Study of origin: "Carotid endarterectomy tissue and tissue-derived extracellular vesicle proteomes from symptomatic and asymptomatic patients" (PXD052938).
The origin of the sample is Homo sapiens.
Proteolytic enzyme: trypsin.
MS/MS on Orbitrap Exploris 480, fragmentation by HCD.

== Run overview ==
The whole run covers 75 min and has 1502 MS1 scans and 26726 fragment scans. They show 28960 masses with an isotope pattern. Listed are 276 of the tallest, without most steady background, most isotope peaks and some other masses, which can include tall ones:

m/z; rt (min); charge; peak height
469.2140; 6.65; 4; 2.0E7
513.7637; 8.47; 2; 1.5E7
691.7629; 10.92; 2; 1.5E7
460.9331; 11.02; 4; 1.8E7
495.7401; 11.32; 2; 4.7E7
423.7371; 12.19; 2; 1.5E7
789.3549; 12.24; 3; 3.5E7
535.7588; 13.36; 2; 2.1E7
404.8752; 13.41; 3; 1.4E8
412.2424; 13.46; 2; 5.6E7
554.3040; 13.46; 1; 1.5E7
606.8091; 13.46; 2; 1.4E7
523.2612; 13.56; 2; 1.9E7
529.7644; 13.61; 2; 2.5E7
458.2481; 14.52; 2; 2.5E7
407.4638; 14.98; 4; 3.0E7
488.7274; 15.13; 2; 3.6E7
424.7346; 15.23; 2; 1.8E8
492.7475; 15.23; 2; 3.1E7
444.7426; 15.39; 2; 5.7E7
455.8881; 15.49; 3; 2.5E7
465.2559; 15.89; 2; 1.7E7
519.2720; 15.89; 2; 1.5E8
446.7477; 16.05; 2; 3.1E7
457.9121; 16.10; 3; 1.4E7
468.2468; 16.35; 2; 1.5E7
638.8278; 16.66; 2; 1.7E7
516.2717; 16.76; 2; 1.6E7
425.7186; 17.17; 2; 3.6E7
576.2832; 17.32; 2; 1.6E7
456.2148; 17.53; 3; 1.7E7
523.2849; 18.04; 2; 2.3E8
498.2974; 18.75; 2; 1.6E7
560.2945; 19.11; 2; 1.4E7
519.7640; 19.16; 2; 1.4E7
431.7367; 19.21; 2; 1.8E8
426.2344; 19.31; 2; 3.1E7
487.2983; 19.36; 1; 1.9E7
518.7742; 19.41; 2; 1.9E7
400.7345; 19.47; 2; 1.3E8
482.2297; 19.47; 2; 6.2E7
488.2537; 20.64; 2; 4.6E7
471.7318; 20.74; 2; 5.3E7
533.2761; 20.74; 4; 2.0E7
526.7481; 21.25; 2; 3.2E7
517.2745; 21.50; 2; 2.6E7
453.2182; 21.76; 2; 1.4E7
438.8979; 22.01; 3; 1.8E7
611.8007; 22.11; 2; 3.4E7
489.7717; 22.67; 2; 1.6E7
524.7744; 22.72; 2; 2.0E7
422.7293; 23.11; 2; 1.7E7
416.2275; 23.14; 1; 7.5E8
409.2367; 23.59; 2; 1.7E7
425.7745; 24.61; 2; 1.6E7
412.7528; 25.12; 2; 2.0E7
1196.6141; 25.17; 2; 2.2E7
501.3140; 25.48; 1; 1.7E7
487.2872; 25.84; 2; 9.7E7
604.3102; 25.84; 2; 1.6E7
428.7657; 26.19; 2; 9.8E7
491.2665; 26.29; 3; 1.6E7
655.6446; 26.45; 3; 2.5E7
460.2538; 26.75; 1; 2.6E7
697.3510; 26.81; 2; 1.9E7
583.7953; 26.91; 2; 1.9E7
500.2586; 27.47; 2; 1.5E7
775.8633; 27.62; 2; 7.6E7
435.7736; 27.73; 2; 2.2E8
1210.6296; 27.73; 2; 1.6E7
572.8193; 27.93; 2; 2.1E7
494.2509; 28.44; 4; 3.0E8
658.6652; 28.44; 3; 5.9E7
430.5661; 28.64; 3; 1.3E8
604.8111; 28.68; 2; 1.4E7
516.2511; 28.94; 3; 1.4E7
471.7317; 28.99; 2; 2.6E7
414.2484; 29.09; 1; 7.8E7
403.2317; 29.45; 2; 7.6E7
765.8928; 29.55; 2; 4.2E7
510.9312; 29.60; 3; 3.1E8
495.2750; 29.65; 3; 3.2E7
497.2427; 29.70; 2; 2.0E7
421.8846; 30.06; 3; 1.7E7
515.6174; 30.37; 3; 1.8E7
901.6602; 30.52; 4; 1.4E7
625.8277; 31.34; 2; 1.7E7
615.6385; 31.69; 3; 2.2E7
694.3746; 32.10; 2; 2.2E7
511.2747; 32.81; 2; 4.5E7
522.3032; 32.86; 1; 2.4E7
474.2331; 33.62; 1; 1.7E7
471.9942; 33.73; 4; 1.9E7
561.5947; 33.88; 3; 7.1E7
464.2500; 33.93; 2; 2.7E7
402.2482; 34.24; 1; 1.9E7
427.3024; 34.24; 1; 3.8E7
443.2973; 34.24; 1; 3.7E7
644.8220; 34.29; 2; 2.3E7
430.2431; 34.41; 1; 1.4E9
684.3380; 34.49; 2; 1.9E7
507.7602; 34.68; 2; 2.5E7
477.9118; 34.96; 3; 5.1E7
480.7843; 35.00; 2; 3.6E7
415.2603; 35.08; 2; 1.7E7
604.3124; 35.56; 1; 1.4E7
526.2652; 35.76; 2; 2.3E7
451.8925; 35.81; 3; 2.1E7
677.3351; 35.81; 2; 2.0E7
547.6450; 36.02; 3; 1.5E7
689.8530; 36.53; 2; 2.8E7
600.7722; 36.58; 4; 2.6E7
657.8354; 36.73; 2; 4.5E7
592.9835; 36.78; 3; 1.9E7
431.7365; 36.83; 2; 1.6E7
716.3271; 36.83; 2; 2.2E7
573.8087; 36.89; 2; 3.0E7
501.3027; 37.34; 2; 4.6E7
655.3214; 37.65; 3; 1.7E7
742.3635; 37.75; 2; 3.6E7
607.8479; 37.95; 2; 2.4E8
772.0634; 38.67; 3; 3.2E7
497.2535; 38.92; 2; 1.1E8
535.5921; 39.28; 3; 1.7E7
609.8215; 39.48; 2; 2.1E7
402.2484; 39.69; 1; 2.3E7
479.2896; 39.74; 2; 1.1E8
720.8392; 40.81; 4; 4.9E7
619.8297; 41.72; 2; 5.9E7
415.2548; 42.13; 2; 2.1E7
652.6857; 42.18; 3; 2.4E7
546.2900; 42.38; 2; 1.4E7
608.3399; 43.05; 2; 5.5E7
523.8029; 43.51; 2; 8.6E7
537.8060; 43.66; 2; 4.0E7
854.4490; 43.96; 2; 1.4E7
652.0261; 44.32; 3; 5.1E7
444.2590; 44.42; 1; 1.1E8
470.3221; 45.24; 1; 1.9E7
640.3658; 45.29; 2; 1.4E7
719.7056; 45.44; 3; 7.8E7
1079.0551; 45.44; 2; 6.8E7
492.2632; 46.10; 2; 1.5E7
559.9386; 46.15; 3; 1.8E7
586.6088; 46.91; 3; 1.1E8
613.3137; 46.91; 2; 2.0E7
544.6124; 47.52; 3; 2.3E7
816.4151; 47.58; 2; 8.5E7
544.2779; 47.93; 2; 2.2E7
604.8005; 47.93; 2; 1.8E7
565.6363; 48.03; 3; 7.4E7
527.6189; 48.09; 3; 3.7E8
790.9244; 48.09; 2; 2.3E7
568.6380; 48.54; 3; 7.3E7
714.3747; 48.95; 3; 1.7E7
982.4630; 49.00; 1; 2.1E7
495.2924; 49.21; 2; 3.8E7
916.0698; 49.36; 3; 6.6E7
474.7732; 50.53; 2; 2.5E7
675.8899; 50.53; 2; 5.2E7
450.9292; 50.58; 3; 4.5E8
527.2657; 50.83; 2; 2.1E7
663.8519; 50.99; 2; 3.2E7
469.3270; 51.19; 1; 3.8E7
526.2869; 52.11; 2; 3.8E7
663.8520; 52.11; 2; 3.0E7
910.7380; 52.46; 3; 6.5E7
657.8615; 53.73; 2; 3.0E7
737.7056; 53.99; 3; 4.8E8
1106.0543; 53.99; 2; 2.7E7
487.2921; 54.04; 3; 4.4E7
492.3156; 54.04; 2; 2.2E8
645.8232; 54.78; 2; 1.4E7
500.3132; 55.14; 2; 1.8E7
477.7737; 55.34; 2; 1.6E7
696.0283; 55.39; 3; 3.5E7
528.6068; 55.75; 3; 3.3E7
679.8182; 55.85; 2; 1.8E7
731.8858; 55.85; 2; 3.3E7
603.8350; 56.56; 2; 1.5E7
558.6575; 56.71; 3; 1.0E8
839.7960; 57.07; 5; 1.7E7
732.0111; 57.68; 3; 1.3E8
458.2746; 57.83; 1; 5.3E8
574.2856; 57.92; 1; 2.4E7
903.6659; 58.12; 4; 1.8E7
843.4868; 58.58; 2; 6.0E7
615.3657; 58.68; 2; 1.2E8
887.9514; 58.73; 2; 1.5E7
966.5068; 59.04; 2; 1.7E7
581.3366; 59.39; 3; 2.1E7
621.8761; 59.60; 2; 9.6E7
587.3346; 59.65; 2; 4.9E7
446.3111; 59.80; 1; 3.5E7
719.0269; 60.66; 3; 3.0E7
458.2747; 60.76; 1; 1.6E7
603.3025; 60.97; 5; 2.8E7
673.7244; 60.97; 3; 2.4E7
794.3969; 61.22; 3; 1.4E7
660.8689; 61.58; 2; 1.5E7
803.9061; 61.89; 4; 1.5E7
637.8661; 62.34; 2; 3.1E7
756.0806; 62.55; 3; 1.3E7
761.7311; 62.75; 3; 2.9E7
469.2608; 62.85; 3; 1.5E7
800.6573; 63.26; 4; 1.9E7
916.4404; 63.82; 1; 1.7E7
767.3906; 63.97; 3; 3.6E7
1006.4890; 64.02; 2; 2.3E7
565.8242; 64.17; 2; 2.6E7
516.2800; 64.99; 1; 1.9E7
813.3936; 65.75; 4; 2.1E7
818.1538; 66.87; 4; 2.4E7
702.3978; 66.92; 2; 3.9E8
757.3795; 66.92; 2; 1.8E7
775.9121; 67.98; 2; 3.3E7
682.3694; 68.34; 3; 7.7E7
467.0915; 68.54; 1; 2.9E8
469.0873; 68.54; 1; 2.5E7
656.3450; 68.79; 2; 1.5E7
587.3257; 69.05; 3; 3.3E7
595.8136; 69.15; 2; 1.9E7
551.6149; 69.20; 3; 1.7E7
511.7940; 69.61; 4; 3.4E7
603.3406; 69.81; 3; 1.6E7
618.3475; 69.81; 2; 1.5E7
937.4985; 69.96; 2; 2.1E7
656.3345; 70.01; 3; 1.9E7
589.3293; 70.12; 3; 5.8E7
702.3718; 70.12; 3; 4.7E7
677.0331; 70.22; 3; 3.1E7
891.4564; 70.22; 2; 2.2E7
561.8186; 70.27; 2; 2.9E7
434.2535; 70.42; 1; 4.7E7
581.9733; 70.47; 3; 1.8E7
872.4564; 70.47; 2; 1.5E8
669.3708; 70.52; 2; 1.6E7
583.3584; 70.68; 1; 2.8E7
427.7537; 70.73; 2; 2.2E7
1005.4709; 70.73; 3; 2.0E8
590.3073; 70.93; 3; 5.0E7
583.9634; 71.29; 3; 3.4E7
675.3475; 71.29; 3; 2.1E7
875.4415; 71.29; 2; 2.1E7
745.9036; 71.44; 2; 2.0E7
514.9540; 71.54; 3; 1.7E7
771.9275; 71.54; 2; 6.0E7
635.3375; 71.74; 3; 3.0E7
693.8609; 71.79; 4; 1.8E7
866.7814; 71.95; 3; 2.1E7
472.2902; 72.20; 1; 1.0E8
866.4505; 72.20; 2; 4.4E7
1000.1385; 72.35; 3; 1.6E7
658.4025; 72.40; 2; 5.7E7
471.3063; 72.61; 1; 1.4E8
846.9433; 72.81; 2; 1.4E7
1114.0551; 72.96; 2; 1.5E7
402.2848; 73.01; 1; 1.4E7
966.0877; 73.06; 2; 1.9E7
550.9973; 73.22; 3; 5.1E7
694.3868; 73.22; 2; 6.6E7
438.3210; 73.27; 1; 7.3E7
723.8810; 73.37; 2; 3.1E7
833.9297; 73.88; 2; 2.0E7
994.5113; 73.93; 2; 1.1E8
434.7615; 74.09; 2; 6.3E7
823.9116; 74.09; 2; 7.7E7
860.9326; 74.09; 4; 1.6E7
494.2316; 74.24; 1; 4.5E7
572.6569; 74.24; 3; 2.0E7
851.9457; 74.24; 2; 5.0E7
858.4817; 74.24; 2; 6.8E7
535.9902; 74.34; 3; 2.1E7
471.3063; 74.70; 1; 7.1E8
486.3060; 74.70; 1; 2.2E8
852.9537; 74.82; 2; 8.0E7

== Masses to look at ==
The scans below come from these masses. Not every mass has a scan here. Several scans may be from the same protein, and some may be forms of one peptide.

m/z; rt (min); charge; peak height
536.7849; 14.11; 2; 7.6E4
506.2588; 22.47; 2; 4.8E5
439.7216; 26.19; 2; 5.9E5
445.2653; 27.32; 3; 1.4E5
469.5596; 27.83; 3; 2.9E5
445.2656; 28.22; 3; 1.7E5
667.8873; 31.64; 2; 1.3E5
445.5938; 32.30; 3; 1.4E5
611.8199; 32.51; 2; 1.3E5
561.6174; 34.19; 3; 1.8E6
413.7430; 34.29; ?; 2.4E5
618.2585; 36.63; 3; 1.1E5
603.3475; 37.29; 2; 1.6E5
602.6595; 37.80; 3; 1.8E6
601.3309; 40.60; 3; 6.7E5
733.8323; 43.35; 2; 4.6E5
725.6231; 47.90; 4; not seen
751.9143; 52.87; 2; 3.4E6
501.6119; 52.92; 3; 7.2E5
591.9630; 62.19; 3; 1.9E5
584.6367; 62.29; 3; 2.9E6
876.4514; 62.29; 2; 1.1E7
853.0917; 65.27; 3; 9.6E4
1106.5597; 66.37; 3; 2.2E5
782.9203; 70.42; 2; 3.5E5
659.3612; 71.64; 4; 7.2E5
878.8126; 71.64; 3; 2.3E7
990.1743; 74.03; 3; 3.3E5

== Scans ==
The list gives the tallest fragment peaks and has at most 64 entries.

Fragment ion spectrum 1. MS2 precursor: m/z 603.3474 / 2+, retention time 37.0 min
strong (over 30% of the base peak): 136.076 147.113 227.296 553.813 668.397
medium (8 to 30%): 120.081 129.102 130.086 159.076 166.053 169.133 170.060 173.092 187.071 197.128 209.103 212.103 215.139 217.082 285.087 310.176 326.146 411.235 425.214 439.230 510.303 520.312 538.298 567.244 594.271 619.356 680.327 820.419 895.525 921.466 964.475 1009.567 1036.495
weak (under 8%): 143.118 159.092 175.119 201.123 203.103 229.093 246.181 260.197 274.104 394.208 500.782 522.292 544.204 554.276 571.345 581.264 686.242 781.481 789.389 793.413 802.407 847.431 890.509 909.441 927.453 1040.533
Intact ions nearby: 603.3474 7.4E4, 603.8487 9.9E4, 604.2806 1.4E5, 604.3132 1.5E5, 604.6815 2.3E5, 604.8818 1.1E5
Labelled peaks: 147.113 [y1 +K], 246.181 [y2 +V], 571.345 [y5 +PDI], 668.397 [y6 +P], 781.481 [y7 +I], 895.525 [y8 +N], 1009.567 [y9 +N], 553.813 [y10(2+) +P], 197.128 [b2 +VP], 425.214 [b4 +NN], 538.298 [b5 +I], 847.431 [b8 +PPD], 129.102 [y1-H2O], 130.086 [y1-NH3], 169.133 [a2], 510.303 [a5], 326.146 [PNN internal], 439.230 [PNNI internal], 522.292 [PPDIV internal]
Ranking:
1) VPNNIPPDIVK (0.99)

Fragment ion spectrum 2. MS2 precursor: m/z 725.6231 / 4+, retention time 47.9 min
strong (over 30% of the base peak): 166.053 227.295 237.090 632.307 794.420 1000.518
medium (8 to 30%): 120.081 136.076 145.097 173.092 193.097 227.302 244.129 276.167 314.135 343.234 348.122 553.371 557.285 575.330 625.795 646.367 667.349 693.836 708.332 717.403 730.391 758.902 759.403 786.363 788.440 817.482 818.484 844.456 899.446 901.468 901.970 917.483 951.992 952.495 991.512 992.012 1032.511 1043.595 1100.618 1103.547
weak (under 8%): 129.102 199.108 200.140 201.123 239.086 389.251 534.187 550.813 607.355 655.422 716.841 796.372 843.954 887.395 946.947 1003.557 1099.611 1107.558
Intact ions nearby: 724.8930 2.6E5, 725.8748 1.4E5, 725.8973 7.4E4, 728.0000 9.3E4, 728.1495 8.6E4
Labelled peaks: 730.391 [y12(2+)], 758.902 [y13(2+) +G], 794.420 [y14(2+) +A], 843.954 [y15(2+) +V], 901.468 [y16(2+) +D], 951.992 [y17(2+) +T], 1000.518 [y18(2+) +P], 667.349 [y18(3+)], 173.092 [b2 +TA], 244.129 [b3 +A], 786.363 [b8], 899.446 [b9 +L], 129.102 [y1-H2O], 991.512 [y18-H2O(2+)], 992.012 [y18-NH3(2+)], 145.097 [a2], 314.135 [PTD internal], 759.403 [y13(2+) M+1], 844.456 [y15(2+) M+1], 901.970 [y16(2+) M+1], 952.495 [y17(2+) M+1]
Ranking:
1) TAAINADELPTDVAGGEVLLDRHQQHK via the M+1 peak (0.90)

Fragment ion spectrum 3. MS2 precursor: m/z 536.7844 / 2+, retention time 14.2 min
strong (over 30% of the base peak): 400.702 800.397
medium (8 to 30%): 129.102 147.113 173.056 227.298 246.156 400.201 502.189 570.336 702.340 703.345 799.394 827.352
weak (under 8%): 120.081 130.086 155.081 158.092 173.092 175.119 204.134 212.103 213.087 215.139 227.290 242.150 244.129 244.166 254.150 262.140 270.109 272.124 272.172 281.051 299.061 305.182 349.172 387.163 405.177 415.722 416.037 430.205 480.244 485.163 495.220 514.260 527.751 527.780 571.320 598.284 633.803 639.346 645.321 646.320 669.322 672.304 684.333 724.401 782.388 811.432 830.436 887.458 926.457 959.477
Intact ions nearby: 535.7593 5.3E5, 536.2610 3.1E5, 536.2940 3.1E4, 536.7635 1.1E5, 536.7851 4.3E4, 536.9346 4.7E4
Labelled peaks: 147.113 [y1 +K], 262.140 [y2 +D], 349.172 [y3 +S], 830.436 [y7], 415.722 [y7(2+)], 959.477 [y8 +E], 480.244 [y8(2+)], 514.260 [b4], 724.401 [b6 +PL], 811.432 [b7 +S], 926.457 [b8 +D], 129.102 [y1-H2O], 130.086 [y1-NH3], 244.129 [y2-H2O], 215.139 [a2], 527.780 [p-H2O(2+)]
Ranking:
1) LEDRPLSDK (0.90)

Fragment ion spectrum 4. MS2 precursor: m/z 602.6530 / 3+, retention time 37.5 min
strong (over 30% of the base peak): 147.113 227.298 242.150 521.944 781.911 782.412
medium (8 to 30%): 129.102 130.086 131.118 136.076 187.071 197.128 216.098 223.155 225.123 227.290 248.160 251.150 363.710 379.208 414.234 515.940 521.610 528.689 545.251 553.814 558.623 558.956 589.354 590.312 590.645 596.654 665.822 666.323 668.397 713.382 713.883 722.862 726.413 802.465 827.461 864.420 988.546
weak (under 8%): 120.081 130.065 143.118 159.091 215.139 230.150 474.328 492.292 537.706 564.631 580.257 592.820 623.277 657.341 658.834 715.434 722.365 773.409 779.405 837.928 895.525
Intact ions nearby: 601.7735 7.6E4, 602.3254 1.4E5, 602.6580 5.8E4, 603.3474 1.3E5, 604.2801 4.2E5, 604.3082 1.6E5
Labelled peaks: none
Ranking: no reliable match
Some peaks fit a peptide that may have been co-isolated: LQHLENELTHDIITK, charge 3, m/z 601.99; its peaks: 147.113 [y1], 242.150 [b2], 248.160 [y2], 379.208 [b3], 474.328 [y4], 492.292 [b4], 589.354 [y5], 726.413 [y6], 827.461 [y7], 864.420 [b7]

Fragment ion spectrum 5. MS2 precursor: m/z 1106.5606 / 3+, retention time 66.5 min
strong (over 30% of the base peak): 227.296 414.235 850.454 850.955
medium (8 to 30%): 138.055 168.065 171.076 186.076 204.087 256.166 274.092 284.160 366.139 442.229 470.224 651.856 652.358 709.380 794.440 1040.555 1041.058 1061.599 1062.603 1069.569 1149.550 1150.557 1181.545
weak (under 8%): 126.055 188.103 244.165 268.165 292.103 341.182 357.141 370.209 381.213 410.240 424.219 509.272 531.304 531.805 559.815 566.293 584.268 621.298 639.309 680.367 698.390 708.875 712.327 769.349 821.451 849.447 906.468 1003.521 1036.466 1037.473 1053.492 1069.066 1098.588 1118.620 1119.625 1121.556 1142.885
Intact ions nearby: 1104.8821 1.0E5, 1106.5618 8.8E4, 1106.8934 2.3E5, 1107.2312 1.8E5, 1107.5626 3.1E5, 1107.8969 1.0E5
Labelled peaks: 244.165 [y2 +PK], 414.235 [y4 +P[+15.9949]G], 794.440 [y8], 1061.599 [y11 +PIG], 531.304 [y11(2+)], 1118.620 [y12 +G], 559.815 [y12(2+)], 651.856 [y14(2+) +PS], 680.367 [y15(2+) +G], 708.875 [y16(2+) +G], 850.454 [y19(2+) +P[+15.9949]GI], 1040.555 [y23(2+)], 1069.066 [y24(2+) +G], 357.141 [b4], 470.224 [b5 +I], 1053.492 [b11], 1181.545 [b12 +Q], 284.160 [y3-NH3], 1036.466 [b11-NH3], 442.229 [a5], 268.165 [GPI internal], 341.182 [GIP[+15.9949]G internal], 381.213 [PP[+15.9949]GI internal], 509.272 [PSGPIG internal], 584.268 [P[+15.9949]GDQGL internal], 531.805 [y11(2+) M+1], 652.358 [y14(2+) M+1], 709.380 [y16(2+) M+1], 850.955 [y19(2+) M+1], 1041.058 [y23(2+) M+1], 1062.603 [y11 M+1], 1119.625 [y12 M+1]
Ranking:
1) GEP[+15.9949]GIP[+15.9949]GDQGLQGPP[+15.9949]GIP[+15.9949]GIGGPSGPIGPP[+15.9949]GIP[+15.9949]GPK (0.35)

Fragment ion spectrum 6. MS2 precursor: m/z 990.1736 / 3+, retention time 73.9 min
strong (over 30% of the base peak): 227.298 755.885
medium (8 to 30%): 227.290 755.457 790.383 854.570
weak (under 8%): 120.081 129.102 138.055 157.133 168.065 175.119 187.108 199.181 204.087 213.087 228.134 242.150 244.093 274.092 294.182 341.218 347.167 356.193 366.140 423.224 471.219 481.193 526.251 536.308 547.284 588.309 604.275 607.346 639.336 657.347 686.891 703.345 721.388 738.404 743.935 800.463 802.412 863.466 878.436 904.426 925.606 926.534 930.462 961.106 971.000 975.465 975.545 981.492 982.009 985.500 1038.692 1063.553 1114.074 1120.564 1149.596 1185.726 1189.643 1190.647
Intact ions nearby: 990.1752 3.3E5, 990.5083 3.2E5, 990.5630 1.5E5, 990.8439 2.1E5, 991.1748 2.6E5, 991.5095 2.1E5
Labelled peaks: 175.119 [y1 +R], 347.167 [y5(2+)], 790.383 [y6 +P], 904.426 [y7 +N], 975.465 [y8 +A], 755.885 [y13(2+)], 657.347 [b6], 526.251 [b5-H2O], 639.336 [b6-H2O], 738.404 [b7-H2O], 242.150 [VAA internal], 294.182 [VPP internal], 423.224 [PPVE internal], 536.308 [PPVEL internal], 607.346 [PPVELA internal], 120.081 [Imm-F]
Ranking:
1) EAIETIVAAM[+15.9949]SNLVPPVELANPENQFR (0.90)

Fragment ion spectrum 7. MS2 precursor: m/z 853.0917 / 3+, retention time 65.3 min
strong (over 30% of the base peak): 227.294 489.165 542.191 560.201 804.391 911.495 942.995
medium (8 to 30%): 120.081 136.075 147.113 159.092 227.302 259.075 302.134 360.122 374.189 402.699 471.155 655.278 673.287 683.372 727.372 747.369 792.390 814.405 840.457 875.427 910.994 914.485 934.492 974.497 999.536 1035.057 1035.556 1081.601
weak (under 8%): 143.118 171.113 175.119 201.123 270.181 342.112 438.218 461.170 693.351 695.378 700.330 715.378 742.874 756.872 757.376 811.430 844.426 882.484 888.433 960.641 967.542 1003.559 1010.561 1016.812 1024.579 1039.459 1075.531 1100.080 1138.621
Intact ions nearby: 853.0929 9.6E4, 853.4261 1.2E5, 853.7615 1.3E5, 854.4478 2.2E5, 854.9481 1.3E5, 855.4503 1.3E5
Labelled peaks: 147.113 [y1 +K], 747.369 [y6], 374.189 [y6(2+)], 804.391 [y7 +G], 402.699 [y7(2+)], 875.427 [y8 +A], 438.218 [y8(2+)], 974.497 [y9 +V], 715.378 [y13(2+)], 914.485 [y17(2+)], 942.995 [y18(2+) +G], 999.536 [y19(2+) +I], 1035.057 [y20(2+) +A], 259.075 [b2 +[-17.0265]-QM[+15.9949]], 360.122 [b3 +T], 489.165 [b4 +E], 560.201 [b5 +A], 673.287 [b6 +I], 700.330 [b13(2+)], 756.872 [b14(2+) +L], 792.390 [b15(2+) +A], 683.372 [y6-CH4SO], 811.430 [y8-CH4SO], 882.484 [y17-CH4SO(2+)], 910.994 [y18-CH4SO(2+)], 967.542 [y19-CH4SO(2+)], 342.112 [b3-H2O], 471.155 [b4-H2O], 542.191 [b5-H2O], 655.278 [b6-H2O], 461.170 [a4], 143.118 [IG-CO internal], 171.113 [IG internal], 302.134 [TEA internal], 757.376 [b14(2+) M+1], 911.495 [y18-CH4SO(2+) M+1]
Ranking:
1) [-17.0265]-QM[+15.9949]TEAIGPSTIRDLAVAGPEM[+15.9949]QVK (0.99)

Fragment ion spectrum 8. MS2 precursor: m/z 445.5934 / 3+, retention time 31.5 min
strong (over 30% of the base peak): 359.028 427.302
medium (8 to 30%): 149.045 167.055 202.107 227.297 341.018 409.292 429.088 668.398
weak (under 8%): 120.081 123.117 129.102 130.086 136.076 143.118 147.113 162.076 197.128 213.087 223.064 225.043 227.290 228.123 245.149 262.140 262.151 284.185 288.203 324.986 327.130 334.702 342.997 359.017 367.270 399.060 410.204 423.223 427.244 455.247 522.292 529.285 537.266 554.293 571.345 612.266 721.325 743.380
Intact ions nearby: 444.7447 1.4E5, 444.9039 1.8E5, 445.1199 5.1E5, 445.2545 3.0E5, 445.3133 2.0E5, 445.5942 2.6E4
Labelled peaks: 147.113 [y1 +K], 571.345 [y5], 668.398 [y6 +P], 334.702 [y6(2+)], 554.293 [b5], 129.102 [y1-H2O], 130.086 [y1-NH3], 423.223 [b4-NH3], 537.266 [b5-NH3]
Ranking:
1) KVPN[+0.9840]NIPPDIVK (0.35)
2) KVPNN[+0.9840]IPPDIVK (0.25)
The fragments leave the site open.

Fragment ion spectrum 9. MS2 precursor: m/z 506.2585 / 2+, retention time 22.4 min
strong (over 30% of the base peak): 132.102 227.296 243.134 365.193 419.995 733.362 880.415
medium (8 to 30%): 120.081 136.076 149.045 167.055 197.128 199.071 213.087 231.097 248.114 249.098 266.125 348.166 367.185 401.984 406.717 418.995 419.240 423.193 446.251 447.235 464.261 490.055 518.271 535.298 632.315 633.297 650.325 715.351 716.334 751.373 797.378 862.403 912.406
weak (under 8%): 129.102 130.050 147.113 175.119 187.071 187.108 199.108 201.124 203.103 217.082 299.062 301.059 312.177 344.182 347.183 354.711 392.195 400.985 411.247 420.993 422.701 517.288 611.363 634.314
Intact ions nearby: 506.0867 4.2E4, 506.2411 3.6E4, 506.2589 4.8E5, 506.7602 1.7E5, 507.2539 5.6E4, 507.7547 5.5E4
Labelled peaks: 132.102 [y1 +L], 266.125 [b2 +QH], 365.193 [b3 +V], 464.261 [b4 +V], 535.298 [b5 +A], 650.325 [b6 +D], 751.373 [b7 +T], 880.415 [b8 +E], 243.134 [y2-H2O], 344.182 [y3-H2O], 248.114 [b2-H2O], 249.098 [b2-NH3], 347.183 [b3-H2O], 348.166 [b3-NH3], 446.251 [b4-H2O], 447.235 [b4-NH3], 517.288 [b5-H2O], 518.271 [b5-NH3], 632.315 [b6-H2O], 633.297 [b6-NH3], 733.362 [b7-H2O], 367.185 [b7-H2O(2+)], 862.403 [b8-H2O], 187.071 [AD internal], 199.071 [DT-H2O internal], 203.103 [TE-CO internal], 213.087 [TE-H2O internal], 217.082 [DT internal], 231.097 [TE internal]
Ranking:
1) QHVVADTEL (0.99)

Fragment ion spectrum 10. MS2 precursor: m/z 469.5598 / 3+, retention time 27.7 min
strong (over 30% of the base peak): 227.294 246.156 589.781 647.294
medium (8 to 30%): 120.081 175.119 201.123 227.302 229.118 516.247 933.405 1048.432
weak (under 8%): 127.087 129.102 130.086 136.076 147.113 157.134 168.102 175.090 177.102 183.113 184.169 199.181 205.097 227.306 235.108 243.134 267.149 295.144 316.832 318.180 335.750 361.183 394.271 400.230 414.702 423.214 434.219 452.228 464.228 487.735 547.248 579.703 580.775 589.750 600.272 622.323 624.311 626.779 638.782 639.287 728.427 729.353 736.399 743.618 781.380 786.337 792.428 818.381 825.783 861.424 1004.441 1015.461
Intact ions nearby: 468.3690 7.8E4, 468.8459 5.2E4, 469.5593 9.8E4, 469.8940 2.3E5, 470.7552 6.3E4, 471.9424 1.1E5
Labelled peaks: 175.119 [y1 +R], 246.156 [y2 +A], 361.183 [y3 +D], 547.248 [y5 +AD], 423.214 [y8(2+) +AAR], 487.735 [y9(2+) +E], 516.247 [y10(2+) +G], 589.781 [y11(2+) +F], 647.294 [y12(2+) +D], 229.118 [b2 +ID], 414.702 [y8-NH3(2+)], 580.775 [y11-H2O(2+)], 638.782 [y12-NH3(2+)], 201.123 [a2], 177.102 [FG-CO internal], 205.097 [FG internal], 120.081 [Imm-F], 639.287 [y12-NH3(2+) M+1]
Ranking:
1) IDFGEAARADDAR (0.99)

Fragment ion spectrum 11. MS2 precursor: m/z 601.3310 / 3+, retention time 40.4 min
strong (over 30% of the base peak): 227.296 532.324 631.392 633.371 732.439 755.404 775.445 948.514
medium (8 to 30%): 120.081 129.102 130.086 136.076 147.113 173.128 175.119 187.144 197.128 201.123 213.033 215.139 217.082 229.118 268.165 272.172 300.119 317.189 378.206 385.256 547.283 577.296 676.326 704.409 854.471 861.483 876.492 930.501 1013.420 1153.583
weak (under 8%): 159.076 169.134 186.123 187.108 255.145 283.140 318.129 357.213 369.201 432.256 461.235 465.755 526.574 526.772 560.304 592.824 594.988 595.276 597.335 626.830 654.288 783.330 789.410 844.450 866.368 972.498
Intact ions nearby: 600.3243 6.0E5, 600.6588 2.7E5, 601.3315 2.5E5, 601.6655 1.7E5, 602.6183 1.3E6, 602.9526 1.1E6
Labelled peaks: 175.119 [y1 +R], 272.172 [y2 +P], 385.256 [y3 +L], 532.324 [y4 +F], 631.392 [y5 +V], 732.439 [y6 +T], 861.483 [y7 +E], 948.514 [y8 +S], 597.335 [b6], 755.404 [b8 +TG], 378.206 [b8(2+)], 854.471 [b9 +V], 255.145 [y2-NH3], 844.450 [y7-NH3], 930.501 [y8-H2O], 465.755 [y8-H2O(2+)], 283.140 [b3-NH3], 369.201 [b8-H2O(2+)], 526.772 [b11-H2O(2+)], 1153.583 [b12-H2O], 577.296 [b12-H2O(2+)], 626.830 [b13-H2O(2+)], 159.076 [TG internal], 169.134 [PV-CO internal], 173.128 [VT-CO internal], 186.123 [GK internal], 187.108 [VS internal], 197.128 [PV internal], 201.123 [VT internal], 217.082 [SE internal], 300.119 [SET-H2O internal], 318.129 [SET internal], 120.081 [Imm-F]
Ranking:
1) NGKPVTTGVSETVFLPR (0.99)

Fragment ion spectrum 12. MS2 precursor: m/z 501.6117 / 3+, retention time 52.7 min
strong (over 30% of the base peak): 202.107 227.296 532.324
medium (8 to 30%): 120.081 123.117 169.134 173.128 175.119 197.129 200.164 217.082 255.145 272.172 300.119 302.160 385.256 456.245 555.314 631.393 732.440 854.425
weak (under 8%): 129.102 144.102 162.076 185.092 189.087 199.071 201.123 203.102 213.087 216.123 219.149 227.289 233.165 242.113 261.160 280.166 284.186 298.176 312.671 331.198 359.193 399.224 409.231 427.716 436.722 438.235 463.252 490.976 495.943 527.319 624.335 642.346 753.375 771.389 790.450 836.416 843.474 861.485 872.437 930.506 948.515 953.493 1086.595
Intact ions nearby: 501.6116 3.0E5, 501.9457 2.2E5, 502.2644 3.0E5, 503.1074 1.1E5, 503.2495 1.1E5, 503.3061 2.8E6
Relative to scan 11, the neutral mass is about 299.16 Da lighter. Recurring here: scan 11's y1, y2, y3, y4, y5, y6, y7 and y8. Shifted by that mass: scan 11's b6 to 298.176 (b3 here), b8 to 456.245 (b5 here), b9 to 555.314 (b6 here).
Labelled peaks: 175.119 [y1 +R], 272.172 [y2 +P], 385.256 [y3 +L], 532.324 [y4 +F], 631.393 [y5 +V], 732.440 [y6 +T], 861.485 [y7 +E], 948.515 [y8 +S], 197.129 [b2 +PV], 298.176 [b3 +T], 399.224 [b4 +T], 456.245 [b5 +G], 555.314 [b6 +V], 642.346 [b7 +S], 771.389 [b8 +E], 872.437 [b9 +T], 255.145 [y2-NH3], 843.474 [y7-H2O], 930.506 [y8-H2O], 1086.595 [y10-H2O], 280.166 [b3-H2O], 438.235 [b5-H2O], 624.335 [b7-H2O], 753.375 [b8-H2O], 854.425 [b9-H2O], 953.493 [b10-H2O], 169.134 [a2], 527.319 [a6], 173.128 [VT-CO internal], 185.092 [TT-H2O internal], 189.087 [SE-CO internal], 199.071 [SE-H2O internal], 201.123 [VT internal], 203.102 [TT internal], 217.082 [SE internal], 233.165 [FL-CO internal], 261.160 [FL internal], 359.193 [VTTG internal], 120.081 [Imm-F]
Ranking:
1) PVTTGVSETVFLPR (0.99)

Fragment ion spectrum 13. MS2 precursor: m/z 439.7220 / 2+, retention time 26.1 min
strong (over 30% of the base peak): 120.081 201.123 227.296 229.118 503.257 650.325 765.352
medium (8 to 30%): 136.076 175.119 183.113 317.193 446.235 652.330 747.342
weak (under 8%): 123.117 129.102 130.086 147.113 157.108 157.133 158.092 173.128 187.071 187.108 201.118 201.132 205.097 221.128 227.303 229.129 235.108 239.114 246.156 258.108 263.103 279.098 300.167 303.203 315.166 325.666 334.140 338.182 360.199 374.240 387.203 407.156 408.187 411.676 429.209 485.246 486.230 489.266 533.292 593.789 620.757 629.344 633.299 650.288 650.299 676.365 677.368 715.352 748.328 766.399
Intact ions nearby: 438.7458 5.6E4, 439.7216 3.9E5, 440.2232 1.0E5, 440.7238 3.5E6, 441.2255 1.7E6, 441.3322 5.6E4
Relative to scan 10, this peptide measures about 528.23 Da lighter. The peaks in common include scan 10's b2, y1 and y2. Shifted by that mass, divided by the ion's charge: scan 10's y11(2+) to 325.666 (y6(2+) here).
Labelled peaks: 175.119 [y1 +R], 246.156 [y2 +A], 317.193 [y3 +A], 446.235 [y4 +E], 503.257 [y5 +G], 650.325 [y6 +F], 325.666 [y6(2+)], 765.352 [y7 +D], 229.118 [b2 +ID], 157.108 [y1-H2O], 158.092 [y1-NH3], 229.129 [y2-NH3], 300.167 [y3-NH3], 429.209 [y4-NH3], 485.246 [y5-H2O], 486.230 [y5-NH3], 747.342 [y7-H2O], 748.328 [y7-NH3], 201.123 [a2], 187.071 [GE internal], 205.097 [FG internal], 235.108 [DF-CO internal], 258.108 [GEA internal], 263.103 [DF internal], 334.140 [FGE internal], 120.081 [Imm-F]
Ranking:
1) IDFGEAAR (0.99)

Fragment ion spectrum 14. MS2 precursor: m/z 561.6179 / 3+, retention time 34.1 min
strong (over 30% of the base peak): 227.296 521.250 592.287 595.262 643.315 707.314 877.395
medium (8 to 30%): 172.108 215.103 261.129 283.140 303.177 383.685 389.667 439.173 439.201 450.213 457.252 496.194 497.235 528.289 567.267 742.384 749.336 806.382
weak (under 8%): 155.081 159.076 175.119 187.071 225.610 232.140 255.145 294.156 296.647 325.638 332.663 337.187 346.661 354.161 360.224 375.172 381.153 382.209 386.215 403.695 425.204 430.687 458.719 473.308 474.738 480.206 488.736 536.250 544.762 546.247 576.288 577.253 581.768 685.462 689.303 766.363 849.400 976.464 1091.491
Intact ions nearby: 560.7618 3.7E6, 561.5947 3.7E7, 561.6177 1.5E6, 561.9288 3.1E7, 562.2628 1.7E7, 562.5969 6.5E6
Labelled peaks: none
Ranking: not identified

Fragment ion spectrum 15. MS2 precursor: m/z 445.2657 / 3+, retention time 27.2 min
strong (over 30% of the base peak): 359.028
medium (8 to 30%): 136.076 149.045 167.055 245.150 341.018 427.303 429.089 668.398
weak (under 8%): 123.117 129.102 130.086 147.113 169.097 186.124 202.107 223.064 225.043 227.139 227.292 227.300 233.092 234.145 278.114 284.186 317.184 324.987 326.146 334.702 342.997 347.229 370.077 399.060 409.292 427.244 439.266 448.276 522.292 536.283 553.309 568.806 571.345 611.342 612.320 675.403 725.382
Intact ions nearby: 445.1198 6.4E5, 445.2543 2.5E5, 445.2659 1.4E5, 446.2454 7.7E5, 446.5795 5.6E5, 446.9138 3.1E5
Against scan 1, this peptide measures about 128.10 Da heavier. Shared peaks include that scan's y1, y5 and y6. Shifted by that mass: that scan's b4 to 553.309 (b5 here).
Labelled peaks: 147.113 [y1 +K], 571.345 [y5], 668.398 [y6 +P], 334.702 [y6(2+)], 439.266 [b4], 553.309 [b5 +N], 129.102 [y1-H2O], 130.086 [y1-NH3], 536.283 [b5-NH3]
Ranking:
1) KVPNNIPPDIVK (0.90)

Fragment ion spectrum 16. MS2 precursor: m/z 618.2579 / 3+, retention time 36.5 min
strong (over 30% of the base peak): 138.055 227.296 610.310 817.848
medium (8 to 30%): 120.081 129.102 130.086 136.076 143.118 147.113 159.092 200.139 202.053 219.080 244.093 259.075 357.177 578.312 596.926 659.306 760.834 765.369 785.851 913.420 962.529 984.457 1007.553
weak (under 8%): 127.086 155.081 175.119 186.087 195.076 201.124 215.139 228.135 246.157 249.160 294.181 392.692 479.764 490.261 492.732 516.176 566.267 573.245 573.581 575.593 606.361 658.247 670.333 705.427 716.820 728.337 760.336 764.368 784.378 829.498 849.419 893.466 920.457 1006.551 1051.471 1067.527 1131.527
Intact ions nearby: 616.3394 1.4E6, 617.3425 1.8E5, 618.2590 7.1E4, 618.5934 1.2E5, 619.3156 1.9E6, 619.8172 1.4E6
Labelled peaks: 147.113 [y1 +K], 670.333 [y5], 784.378 [y6 +N], 392.692 [y6(2+)], 913.420 [y7 +E], 984.457 [y8 +A], 492.732 [y8(2+)], 1131.527 [y9 +F], 566.267 [y9(2+)], 659.306 [y10(2+) +W], 716.820 [y11(2+) +D], 760.336 [y12(2+) +S], 817.848 [y13(2+) +D], 219.080 [b2 +AM[+15.9949]], 129.102 [y1-H2O], 130.086 [y1-NH3], 849.419 [y7-CH4SO], 920.457 [y8-CH4SO], 1067.527 [y9-CH4SO], 728.337 [y12-CH4SO(2+)], 785.851 [y13-CH4SO(2+)], 155.081 [b2-CH4SO], 658.247 [b6-CH4SO], 596.926 [p-CH4SO(3+)], 120.081 [Imm-F], 136.076 [Imm-Y], 159.092 [Imm-W]
Ranking:
1) AM[+15.9949]DSDWFAENYM[+15.9949]GRK (0.99)

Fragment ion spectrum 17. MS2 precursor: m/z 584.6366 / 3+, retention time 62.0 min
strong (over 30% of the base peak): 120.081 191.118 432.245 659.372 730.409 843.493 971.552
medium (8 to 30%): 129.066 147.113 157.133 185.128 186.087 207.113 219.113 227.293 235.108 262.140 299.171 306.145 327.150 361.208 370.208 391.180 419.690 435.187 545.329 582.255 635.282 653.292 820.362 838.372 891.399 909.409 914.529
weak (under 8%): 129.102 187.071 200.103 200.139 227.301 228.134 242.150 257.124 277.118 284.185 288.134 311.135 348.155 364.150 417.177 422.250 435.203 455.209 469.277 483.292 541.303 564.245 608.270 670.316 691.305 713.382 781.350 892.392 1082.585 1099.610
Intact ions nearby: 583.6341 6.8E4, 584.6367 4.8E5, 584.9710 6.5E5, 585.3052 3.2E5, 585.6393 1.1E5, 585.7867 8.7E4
Labelled peaks: 147.113 [y1 +K], 262.140 [y2 +D], 361.208 [y3 +V], 432.245 [y4 +A], 545.329 [y5 +I], 659.372 [y6 +N], 730.409 [y7 +A], 843.493 [y8 +L], 422.250 [y8(2+)], 914.529 [y9 +A], 971.552 [y10 +G], 1099.610 [y11 +Q], 219.113 [b2 +FA], 306.145 [b3 +S], 582.255 [b5 +FE], 653.292 [b6 +A], 781.350 [b7 +Q], 838.372 [b8 +G], 909.409 [b9 +A], 129.102 [y1-H2O], 713.382 [y7-NH3], 1082.585 [y11-NH3], 541.303 [y11-H2O(2+)], 288.134 [b3-H2O], 435.203 [b4-H2O], 564.245 [b5-H2O], 635.282 [b6-H2O], 820.362 [b8-H2O], 891.399 [b9-H2O], 892.392 [b9-NH3], 191.118 [a2], 129.066 [GA internal], 157.133 [AL-CO internal], 185.128 [AL internal], 186.087 [QG internal], 200.103 [AQ internal], 200.139 [NI-CO internal], 207.113 [SF-CO internal], 228.134 [NI internal], 235.108 [SF internal], 242.150 [GAL internal], 257.124 [AQG internal], 277.118 [FE internal], 299.171 [LAN internal], 348.155 [FEA internal], 364.150 [SFE internal], 370.208 [QGAL internal], 435.187 [ASFE internal], 120.081 [Imm-F]
Ranking:
1) FASFEAQGALANIAVDK (0.99)

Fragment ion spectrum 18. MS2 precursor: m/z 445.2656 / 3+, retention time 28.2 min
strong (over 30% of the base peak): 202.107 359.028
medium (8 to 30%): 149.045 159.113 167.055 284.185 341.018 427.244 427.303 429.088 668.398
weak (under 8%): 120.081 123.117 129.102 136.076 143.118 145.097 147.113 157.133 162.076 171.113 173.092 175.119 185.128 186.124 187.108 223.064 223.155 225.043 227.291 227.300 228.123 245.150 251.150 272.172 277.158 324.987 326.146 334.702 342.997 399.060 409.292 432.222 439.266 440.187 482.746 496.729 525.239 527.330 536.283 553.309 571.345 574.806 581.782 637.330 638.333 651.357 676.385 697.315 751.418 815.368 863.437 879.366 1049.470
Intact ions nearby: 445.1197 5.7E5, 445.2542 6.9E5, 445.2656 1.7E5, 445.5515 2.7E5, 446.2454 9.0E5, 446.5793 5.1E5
Same precursor as scan 15. Shared peaks include that scan's b4, b5, y1, y5, y6 and y6(2+).
Labelled peaks: 147.113 [y1 +K], 571.345 [y5], 668.398 [y6 +P], 334.702 [y6(2+)], 439.266 [b4], 553.309 [b5 +N], 277.158 [b5(2+)], 129.102 [y1-H2O], 536.283 [b5-NH3]
Ranking:
1) KVPNNIPPDIVK (0.90)

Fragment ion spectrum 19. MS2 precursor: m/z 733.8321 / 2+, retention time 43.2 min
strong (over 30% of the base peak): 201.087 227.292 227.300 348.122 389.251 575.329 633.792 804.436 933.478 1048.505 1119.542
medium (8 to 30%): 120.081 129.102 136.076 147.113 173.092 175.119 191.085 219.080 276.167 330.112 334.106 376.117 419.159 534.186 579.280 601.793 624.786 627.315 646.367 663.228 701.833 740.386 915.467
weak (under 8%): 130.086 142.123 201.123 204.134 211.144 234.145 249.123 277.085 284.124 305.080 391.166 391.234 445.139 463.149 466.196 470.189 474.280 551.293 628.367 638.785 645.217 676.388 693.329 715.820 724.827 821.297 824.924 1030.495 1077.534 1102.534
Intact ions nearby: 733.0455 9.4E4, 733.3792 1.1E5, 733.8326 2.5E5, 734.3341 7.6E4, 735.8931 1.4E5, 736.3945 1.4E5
Labelled peaks: 175.119 [y1 +R], 276.167 [y2 +T], 389.251 [y3 +L], 575.329 [y4 +W], 646.367 [y5 +A], 804.436 [y7 +AS], 933.478 [y8 +Q[+0.9840]], 1048.505 [y9 +D], 1119.542 [y10 +A], 633.792 [y11(2+) +M[+15.9949]], 201.087 [b2 +AE], 348.122 [b3 +M[+15.9949]], 419.159 [b4 +A], 534.186 [b5 +D], 663.228 [b6 +Q[+0.9840]], 821.297 [b8 +AS], 915.467 [y8-H2O], 1030.495 [y9-H2O], 601.793 [y11-CH4SO(2+)], 624.786 [y11-H2O(2+)], 284.124 [b3-CH4SO], 330.112 [b3-H2O], 470.189 [b5-CH4SO], 645.217 [b6-H2O], 173.092 [a2], 391.166 [a4], 701.833 [p-CH4SO(2+)], 724.827 [p-H2O(2+)], 191.085 [M[+15.9949]A-CO internal], 219.080 [M[+15.9949]A internal], 277.085 [EM[+15.9949] internal], 334.106 [M[+15.9949]AD internal], 463.149 [EM[+15.9949]AD internal]
Ranking:
1) AEM[+15.9949]ADQ[+0.9840]ASAWLTR (0.99)

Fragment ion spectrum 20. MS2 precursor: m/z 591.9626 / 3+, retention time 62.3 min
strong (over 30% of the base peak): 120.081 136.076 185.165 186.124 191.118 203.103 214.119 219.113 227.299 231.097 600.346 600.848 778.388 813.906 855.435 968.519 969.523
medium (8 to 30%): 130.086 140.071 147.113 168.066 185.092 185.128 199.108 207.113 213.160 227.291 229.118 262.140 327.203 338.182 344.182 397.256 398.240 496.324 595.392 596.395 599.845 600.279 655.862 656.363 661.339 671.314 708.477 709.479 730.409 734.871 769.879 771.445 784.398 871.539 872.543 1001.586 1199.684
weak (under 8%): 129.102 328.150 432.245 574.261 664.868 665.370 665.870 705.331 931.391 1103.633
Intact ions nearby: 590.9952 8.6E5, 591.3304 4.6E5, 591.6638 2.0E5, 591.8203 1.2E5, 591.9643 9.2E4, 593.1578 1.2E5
Compared with scan 17, this peptide measures about 21.98 Da heavier. The peaks in common include that scan's b2, y1, y2, y4 and y7. Shifted by that mass: scan 17's b9 to 931.391.
Labelled peaks: 147.113 [y1 +K], 262.140 [y2 +D], 432.245 [y4 +AV], 730.409 [y7 +ANI], 661.339 [y13(2+)], 734.871 [y14(2+) +F], 778.388 [y15(2+) +S], 813.906 [y16(2+) +A], 219.113 [b2 +FA], 931.391 [b9], 129.102 [y1-H2O], 130.086 [y1-NH3], 344.182 [y3-NH3], 769.879 [y15-NH3(2+)], 191.118 [a2], 398.240 [NIAV internal], 120.081 [Imm-F]
Ranking:
1) FASFEAQGALANIAVDK with a sodium ion in place of a proton (+21.982 Da) (unlocalised) (0.90)

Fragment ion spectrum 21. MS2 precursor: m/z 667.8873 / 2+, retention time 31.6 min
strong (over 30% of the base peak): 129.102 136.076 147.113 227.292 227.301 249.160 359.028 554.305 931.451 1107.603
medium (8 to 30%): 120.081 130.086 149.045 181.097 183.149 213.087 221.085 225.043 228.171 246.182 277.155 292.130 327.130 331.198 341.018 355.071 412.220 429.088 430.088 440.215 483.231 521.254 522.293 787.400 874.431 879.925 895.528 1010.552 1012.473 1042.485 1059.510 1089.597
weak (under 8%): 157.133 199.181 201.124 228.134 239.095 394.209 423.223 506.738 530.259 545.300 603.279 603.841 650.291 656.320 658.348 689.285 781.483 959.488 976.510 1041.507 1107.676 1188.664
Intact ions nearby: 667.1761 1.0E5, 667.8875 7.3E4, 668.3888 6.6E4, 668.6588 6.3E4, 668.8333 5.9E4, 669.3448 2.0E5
Compared with scan 1, the neutral mass is about 129.08 Da heavier. Recurring here: scan 1's y1, y2, y7 and y8. Moved by the same mass: that scan's b8 to 976.510 (b9 here).
Labelled peaks: 147.113 [y1 +K], 246.182 [y2 +V], 781.483 [y7], 895.528 [y8 +N], 1010.552 [y9 +N[+0.9840]], 1107.603 [y10 +P], 554.305 [y10(2+)], 603.841 [y11(2+) +V], 228.171 [b2 +KV], 976.510 [b9], 1089.597 [b10 +I], 545.300 [b10(2+)], 1188.664 [b11 +V], 129.102 [y1-H2O], 130.086 [y1-NH3], 423.223 [b4-NH3], 959.488 [b9-NH3], 327.130 [PN[+0.9840]N internal], 440.215 [PN[+0.9840]NI internal], 522.293 [PPDIV internal]
Ranking:
1) KVPN[+0.9840]NIPPDIVK (0.98)

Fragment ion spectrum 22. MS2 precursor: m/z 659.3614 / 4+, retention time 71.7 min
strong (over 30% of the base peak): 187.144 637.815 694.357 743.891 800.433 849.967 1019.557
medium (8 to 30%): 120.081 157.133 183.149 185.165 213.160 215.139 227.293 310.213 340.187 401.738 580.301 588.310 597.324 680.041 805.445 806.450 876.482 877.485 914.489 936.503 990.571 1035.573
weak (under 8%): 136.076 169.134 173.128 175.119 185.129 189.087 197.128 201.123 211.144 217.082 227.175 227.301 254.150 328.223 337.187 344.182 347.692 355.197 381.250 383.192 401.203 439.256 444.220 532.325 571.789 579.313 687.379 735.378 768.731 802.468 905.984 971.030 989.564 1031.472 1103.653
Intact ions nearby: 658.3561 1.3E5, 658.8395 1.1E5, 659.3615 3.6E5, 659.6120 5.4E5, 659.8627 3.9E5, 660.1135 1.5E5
Labelled peaks: 175.119 [y1 +R], 532.325 [y4 +PIF], 802.468 [y6 +NR], 401.738 [y6(2+)], 580.301 [y9(2+) +QND], 637.815 [y10(2+) +D], 694.357 [y11(2+) +I], 743.891 [y12(2+) +V], 800.433 [y13(2+) +I], 849.967 [y14(2+) +V], 914.489 [y15(2+) +E], 971.030 [y16(2+) +L], 1019.557 [y17(2+) +P], 680.041 [y17(3+)], 215.139 [b2 +TL], 344.182 [b3 +E], 401.203 [b4 +G], 597.324 [b6 +PV], 936.503 [b9 +PLE], 1035.573 [b10 +V], 571.789 [y9-NH3(2+)], 735.378 [y12-NH3(2+)], 905.984 [y15-NH3(2+)], 197.128 [b2-H2O], 383.192 [b4-H2O], 579.313 [b6-H2O], 187.144 [a2], 183.149 [PL-CO internal], 185.165 [VI-CO internal], 211.144 [PL internal], 213.160 [VI internal], 254.150 [GPV internal], 310.213 [VPL internal], 340.187 [PLE internal], 439.256 [VPLE internal], 120.081 [Imm-F]
Ranking:
1) TLEGPVPLEVIVIDQNDNRPIFR (0.99)

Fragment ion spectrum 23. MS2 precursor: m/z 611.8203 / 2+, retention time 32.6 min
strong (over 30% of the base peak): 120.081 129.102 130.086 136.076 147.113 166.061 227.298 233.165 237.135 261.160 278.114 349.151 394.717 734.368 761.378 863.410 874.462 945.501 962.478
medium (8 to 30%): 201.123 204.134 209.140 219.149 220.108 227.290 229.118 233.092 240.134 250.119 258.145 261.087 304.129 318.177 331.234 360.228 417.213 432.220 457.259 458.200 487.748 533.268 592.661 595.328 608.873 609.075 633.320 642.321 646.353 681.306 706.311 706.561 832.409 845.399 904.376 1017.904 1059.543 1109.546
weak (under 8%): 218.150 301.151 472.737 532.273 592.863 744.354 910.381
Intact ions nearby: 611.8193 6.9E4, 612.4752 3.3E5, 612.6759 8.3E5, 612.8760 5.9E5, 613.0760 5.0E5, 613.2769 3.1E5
Labelled peaks: 147.113 [y1 +K], 204.134 [y2 +G], 318.177 [y3 +N], 532.273 [y5 +DV], 633.320 [y6 +T], 734.368 [y7 +T], 863.410 [y8 +E], 962.478 [y9 +V], 1109.546 [y10 +F], 261.160 [b2 +LF], 360.228 [b3 +V], 129.102 [y1-H2O], 130.086 [y1-NH3], 301.151 [y3-NH3], 845.399 [y8-H2O], 472.737 [y9-H2O(2+)], 233.165 [a2], 120.081 [Imm-F]
Ranking:
1) LFVETTDVNGK (0.99)

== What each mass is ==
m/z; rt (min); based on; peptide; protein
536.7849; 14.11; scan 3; LEDRPLSDK; ITGB3
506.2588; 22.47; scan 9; QHVVADTEL; CD34
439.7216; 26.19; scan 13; IDFGEAAR; GNAI3
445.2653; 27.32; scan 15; KVPNNIPPDIVK; LRRC17
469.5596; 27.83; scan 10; IDFGEAARADDAR; GNAI3
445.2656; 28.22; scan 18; KVPNNIPPDIVK; LRRC17
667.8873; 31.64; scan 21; KVPN[+0.9840]NIPPDIVK; LRRC17
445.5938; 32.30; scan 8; KVPN[+0.9840]NIPPDIVK (only a guess); LRRC17, if the peptide is right
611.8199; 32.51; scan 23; LFVETTDVNGK; CDH13
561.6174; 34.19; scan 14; unknown; -
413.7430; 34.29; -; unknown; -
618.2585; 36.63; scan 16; AM[+15.9949]DSDWFAENYM[+15.9949]GRK; HADHB
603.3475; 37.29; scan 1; VPNNIPPDIVK; LRRC17
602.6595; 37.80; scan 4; unknown; -
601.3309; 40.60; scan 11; NGKPVTTGVSETVFLPR; HLA-DRA
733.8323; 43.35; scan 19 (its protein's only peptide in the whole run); AEM[+15.9949]ADQ[+0.9840]ASAWLTR; C4A (rests on one peptide)
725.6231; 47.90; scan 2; TAAINADELPTDVAGGEVLLDRHQQHK via the M+1 peak; SPTA1
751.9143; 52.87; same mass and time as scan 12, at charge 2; PVTTGVSETVFLPR; HLA-DRA
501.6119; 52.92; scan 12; PVTTGVSETVFLPR; HLA-DRA
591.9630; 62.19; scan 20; FASFEAQGALANIAVDK plus a sodium ion in place of a proton (+21.982 Da), site not determined; HLA-DRA
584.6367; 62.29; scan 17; FASFEAQGALANIAVDK; HLA-DRA
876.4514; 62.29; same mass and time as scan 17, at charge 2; FASFEAQGALANIAVDK; HLA-DRA
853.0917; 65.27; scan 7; [-17.0265]-QM[+15.9949]TEAIGPSTIRDLAVAGPEM[+15.9949]QVK; MVP
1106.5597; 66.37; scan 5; GEP[+15.9949]GIP[+15.9949]GDQGLQGPP[+15.9949]GIP[+15.9949]GIGGPSGPIGPP[+15.9949]GIP[+15.9949]GPK (only a guess); COL8A1, if the peptide is right
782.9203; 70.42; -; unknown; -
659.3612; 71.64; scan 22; TLEGPVPLEVIVIDQNDNRPIFR; CDH13
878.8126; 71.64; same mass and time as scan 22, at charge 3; TLEGPVPLEVIVIDQNDNRPIFR; CDH13
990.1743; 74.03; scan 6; EAIETIVAAM[+15.9949]SNLVPPVELANPENQFR; GNAS

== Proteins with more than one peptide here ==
- Scans 1, 15, 18 and 21: 2 peptides of Leucine-rich repeat-containing protein 17 (LRRC17, Q8N6Y2). These scans cover residues 261-272 of its 441 residues. Scan 8 may belong here too.
- Scans 10 and 13: 2 peptides of Guanine nucleotide-binding protein G(i) subunit alpha-3 (GNAI3, P08754). These scans cover residues 93-105 of its 354 residues.
- Scans 11, 12, 17 and 20: 3 peptides of HLA class II histocompatibility antigen, DR alpha chain (HLA-DRA, P01903). These scans cover residues 76-92 and 149-165 of its 254 residues.
- Scans 22 and 23: 2 peptides of Cadherin-13 (CDH13, P55290). These scans cover residues 213-246 of its 713 residues.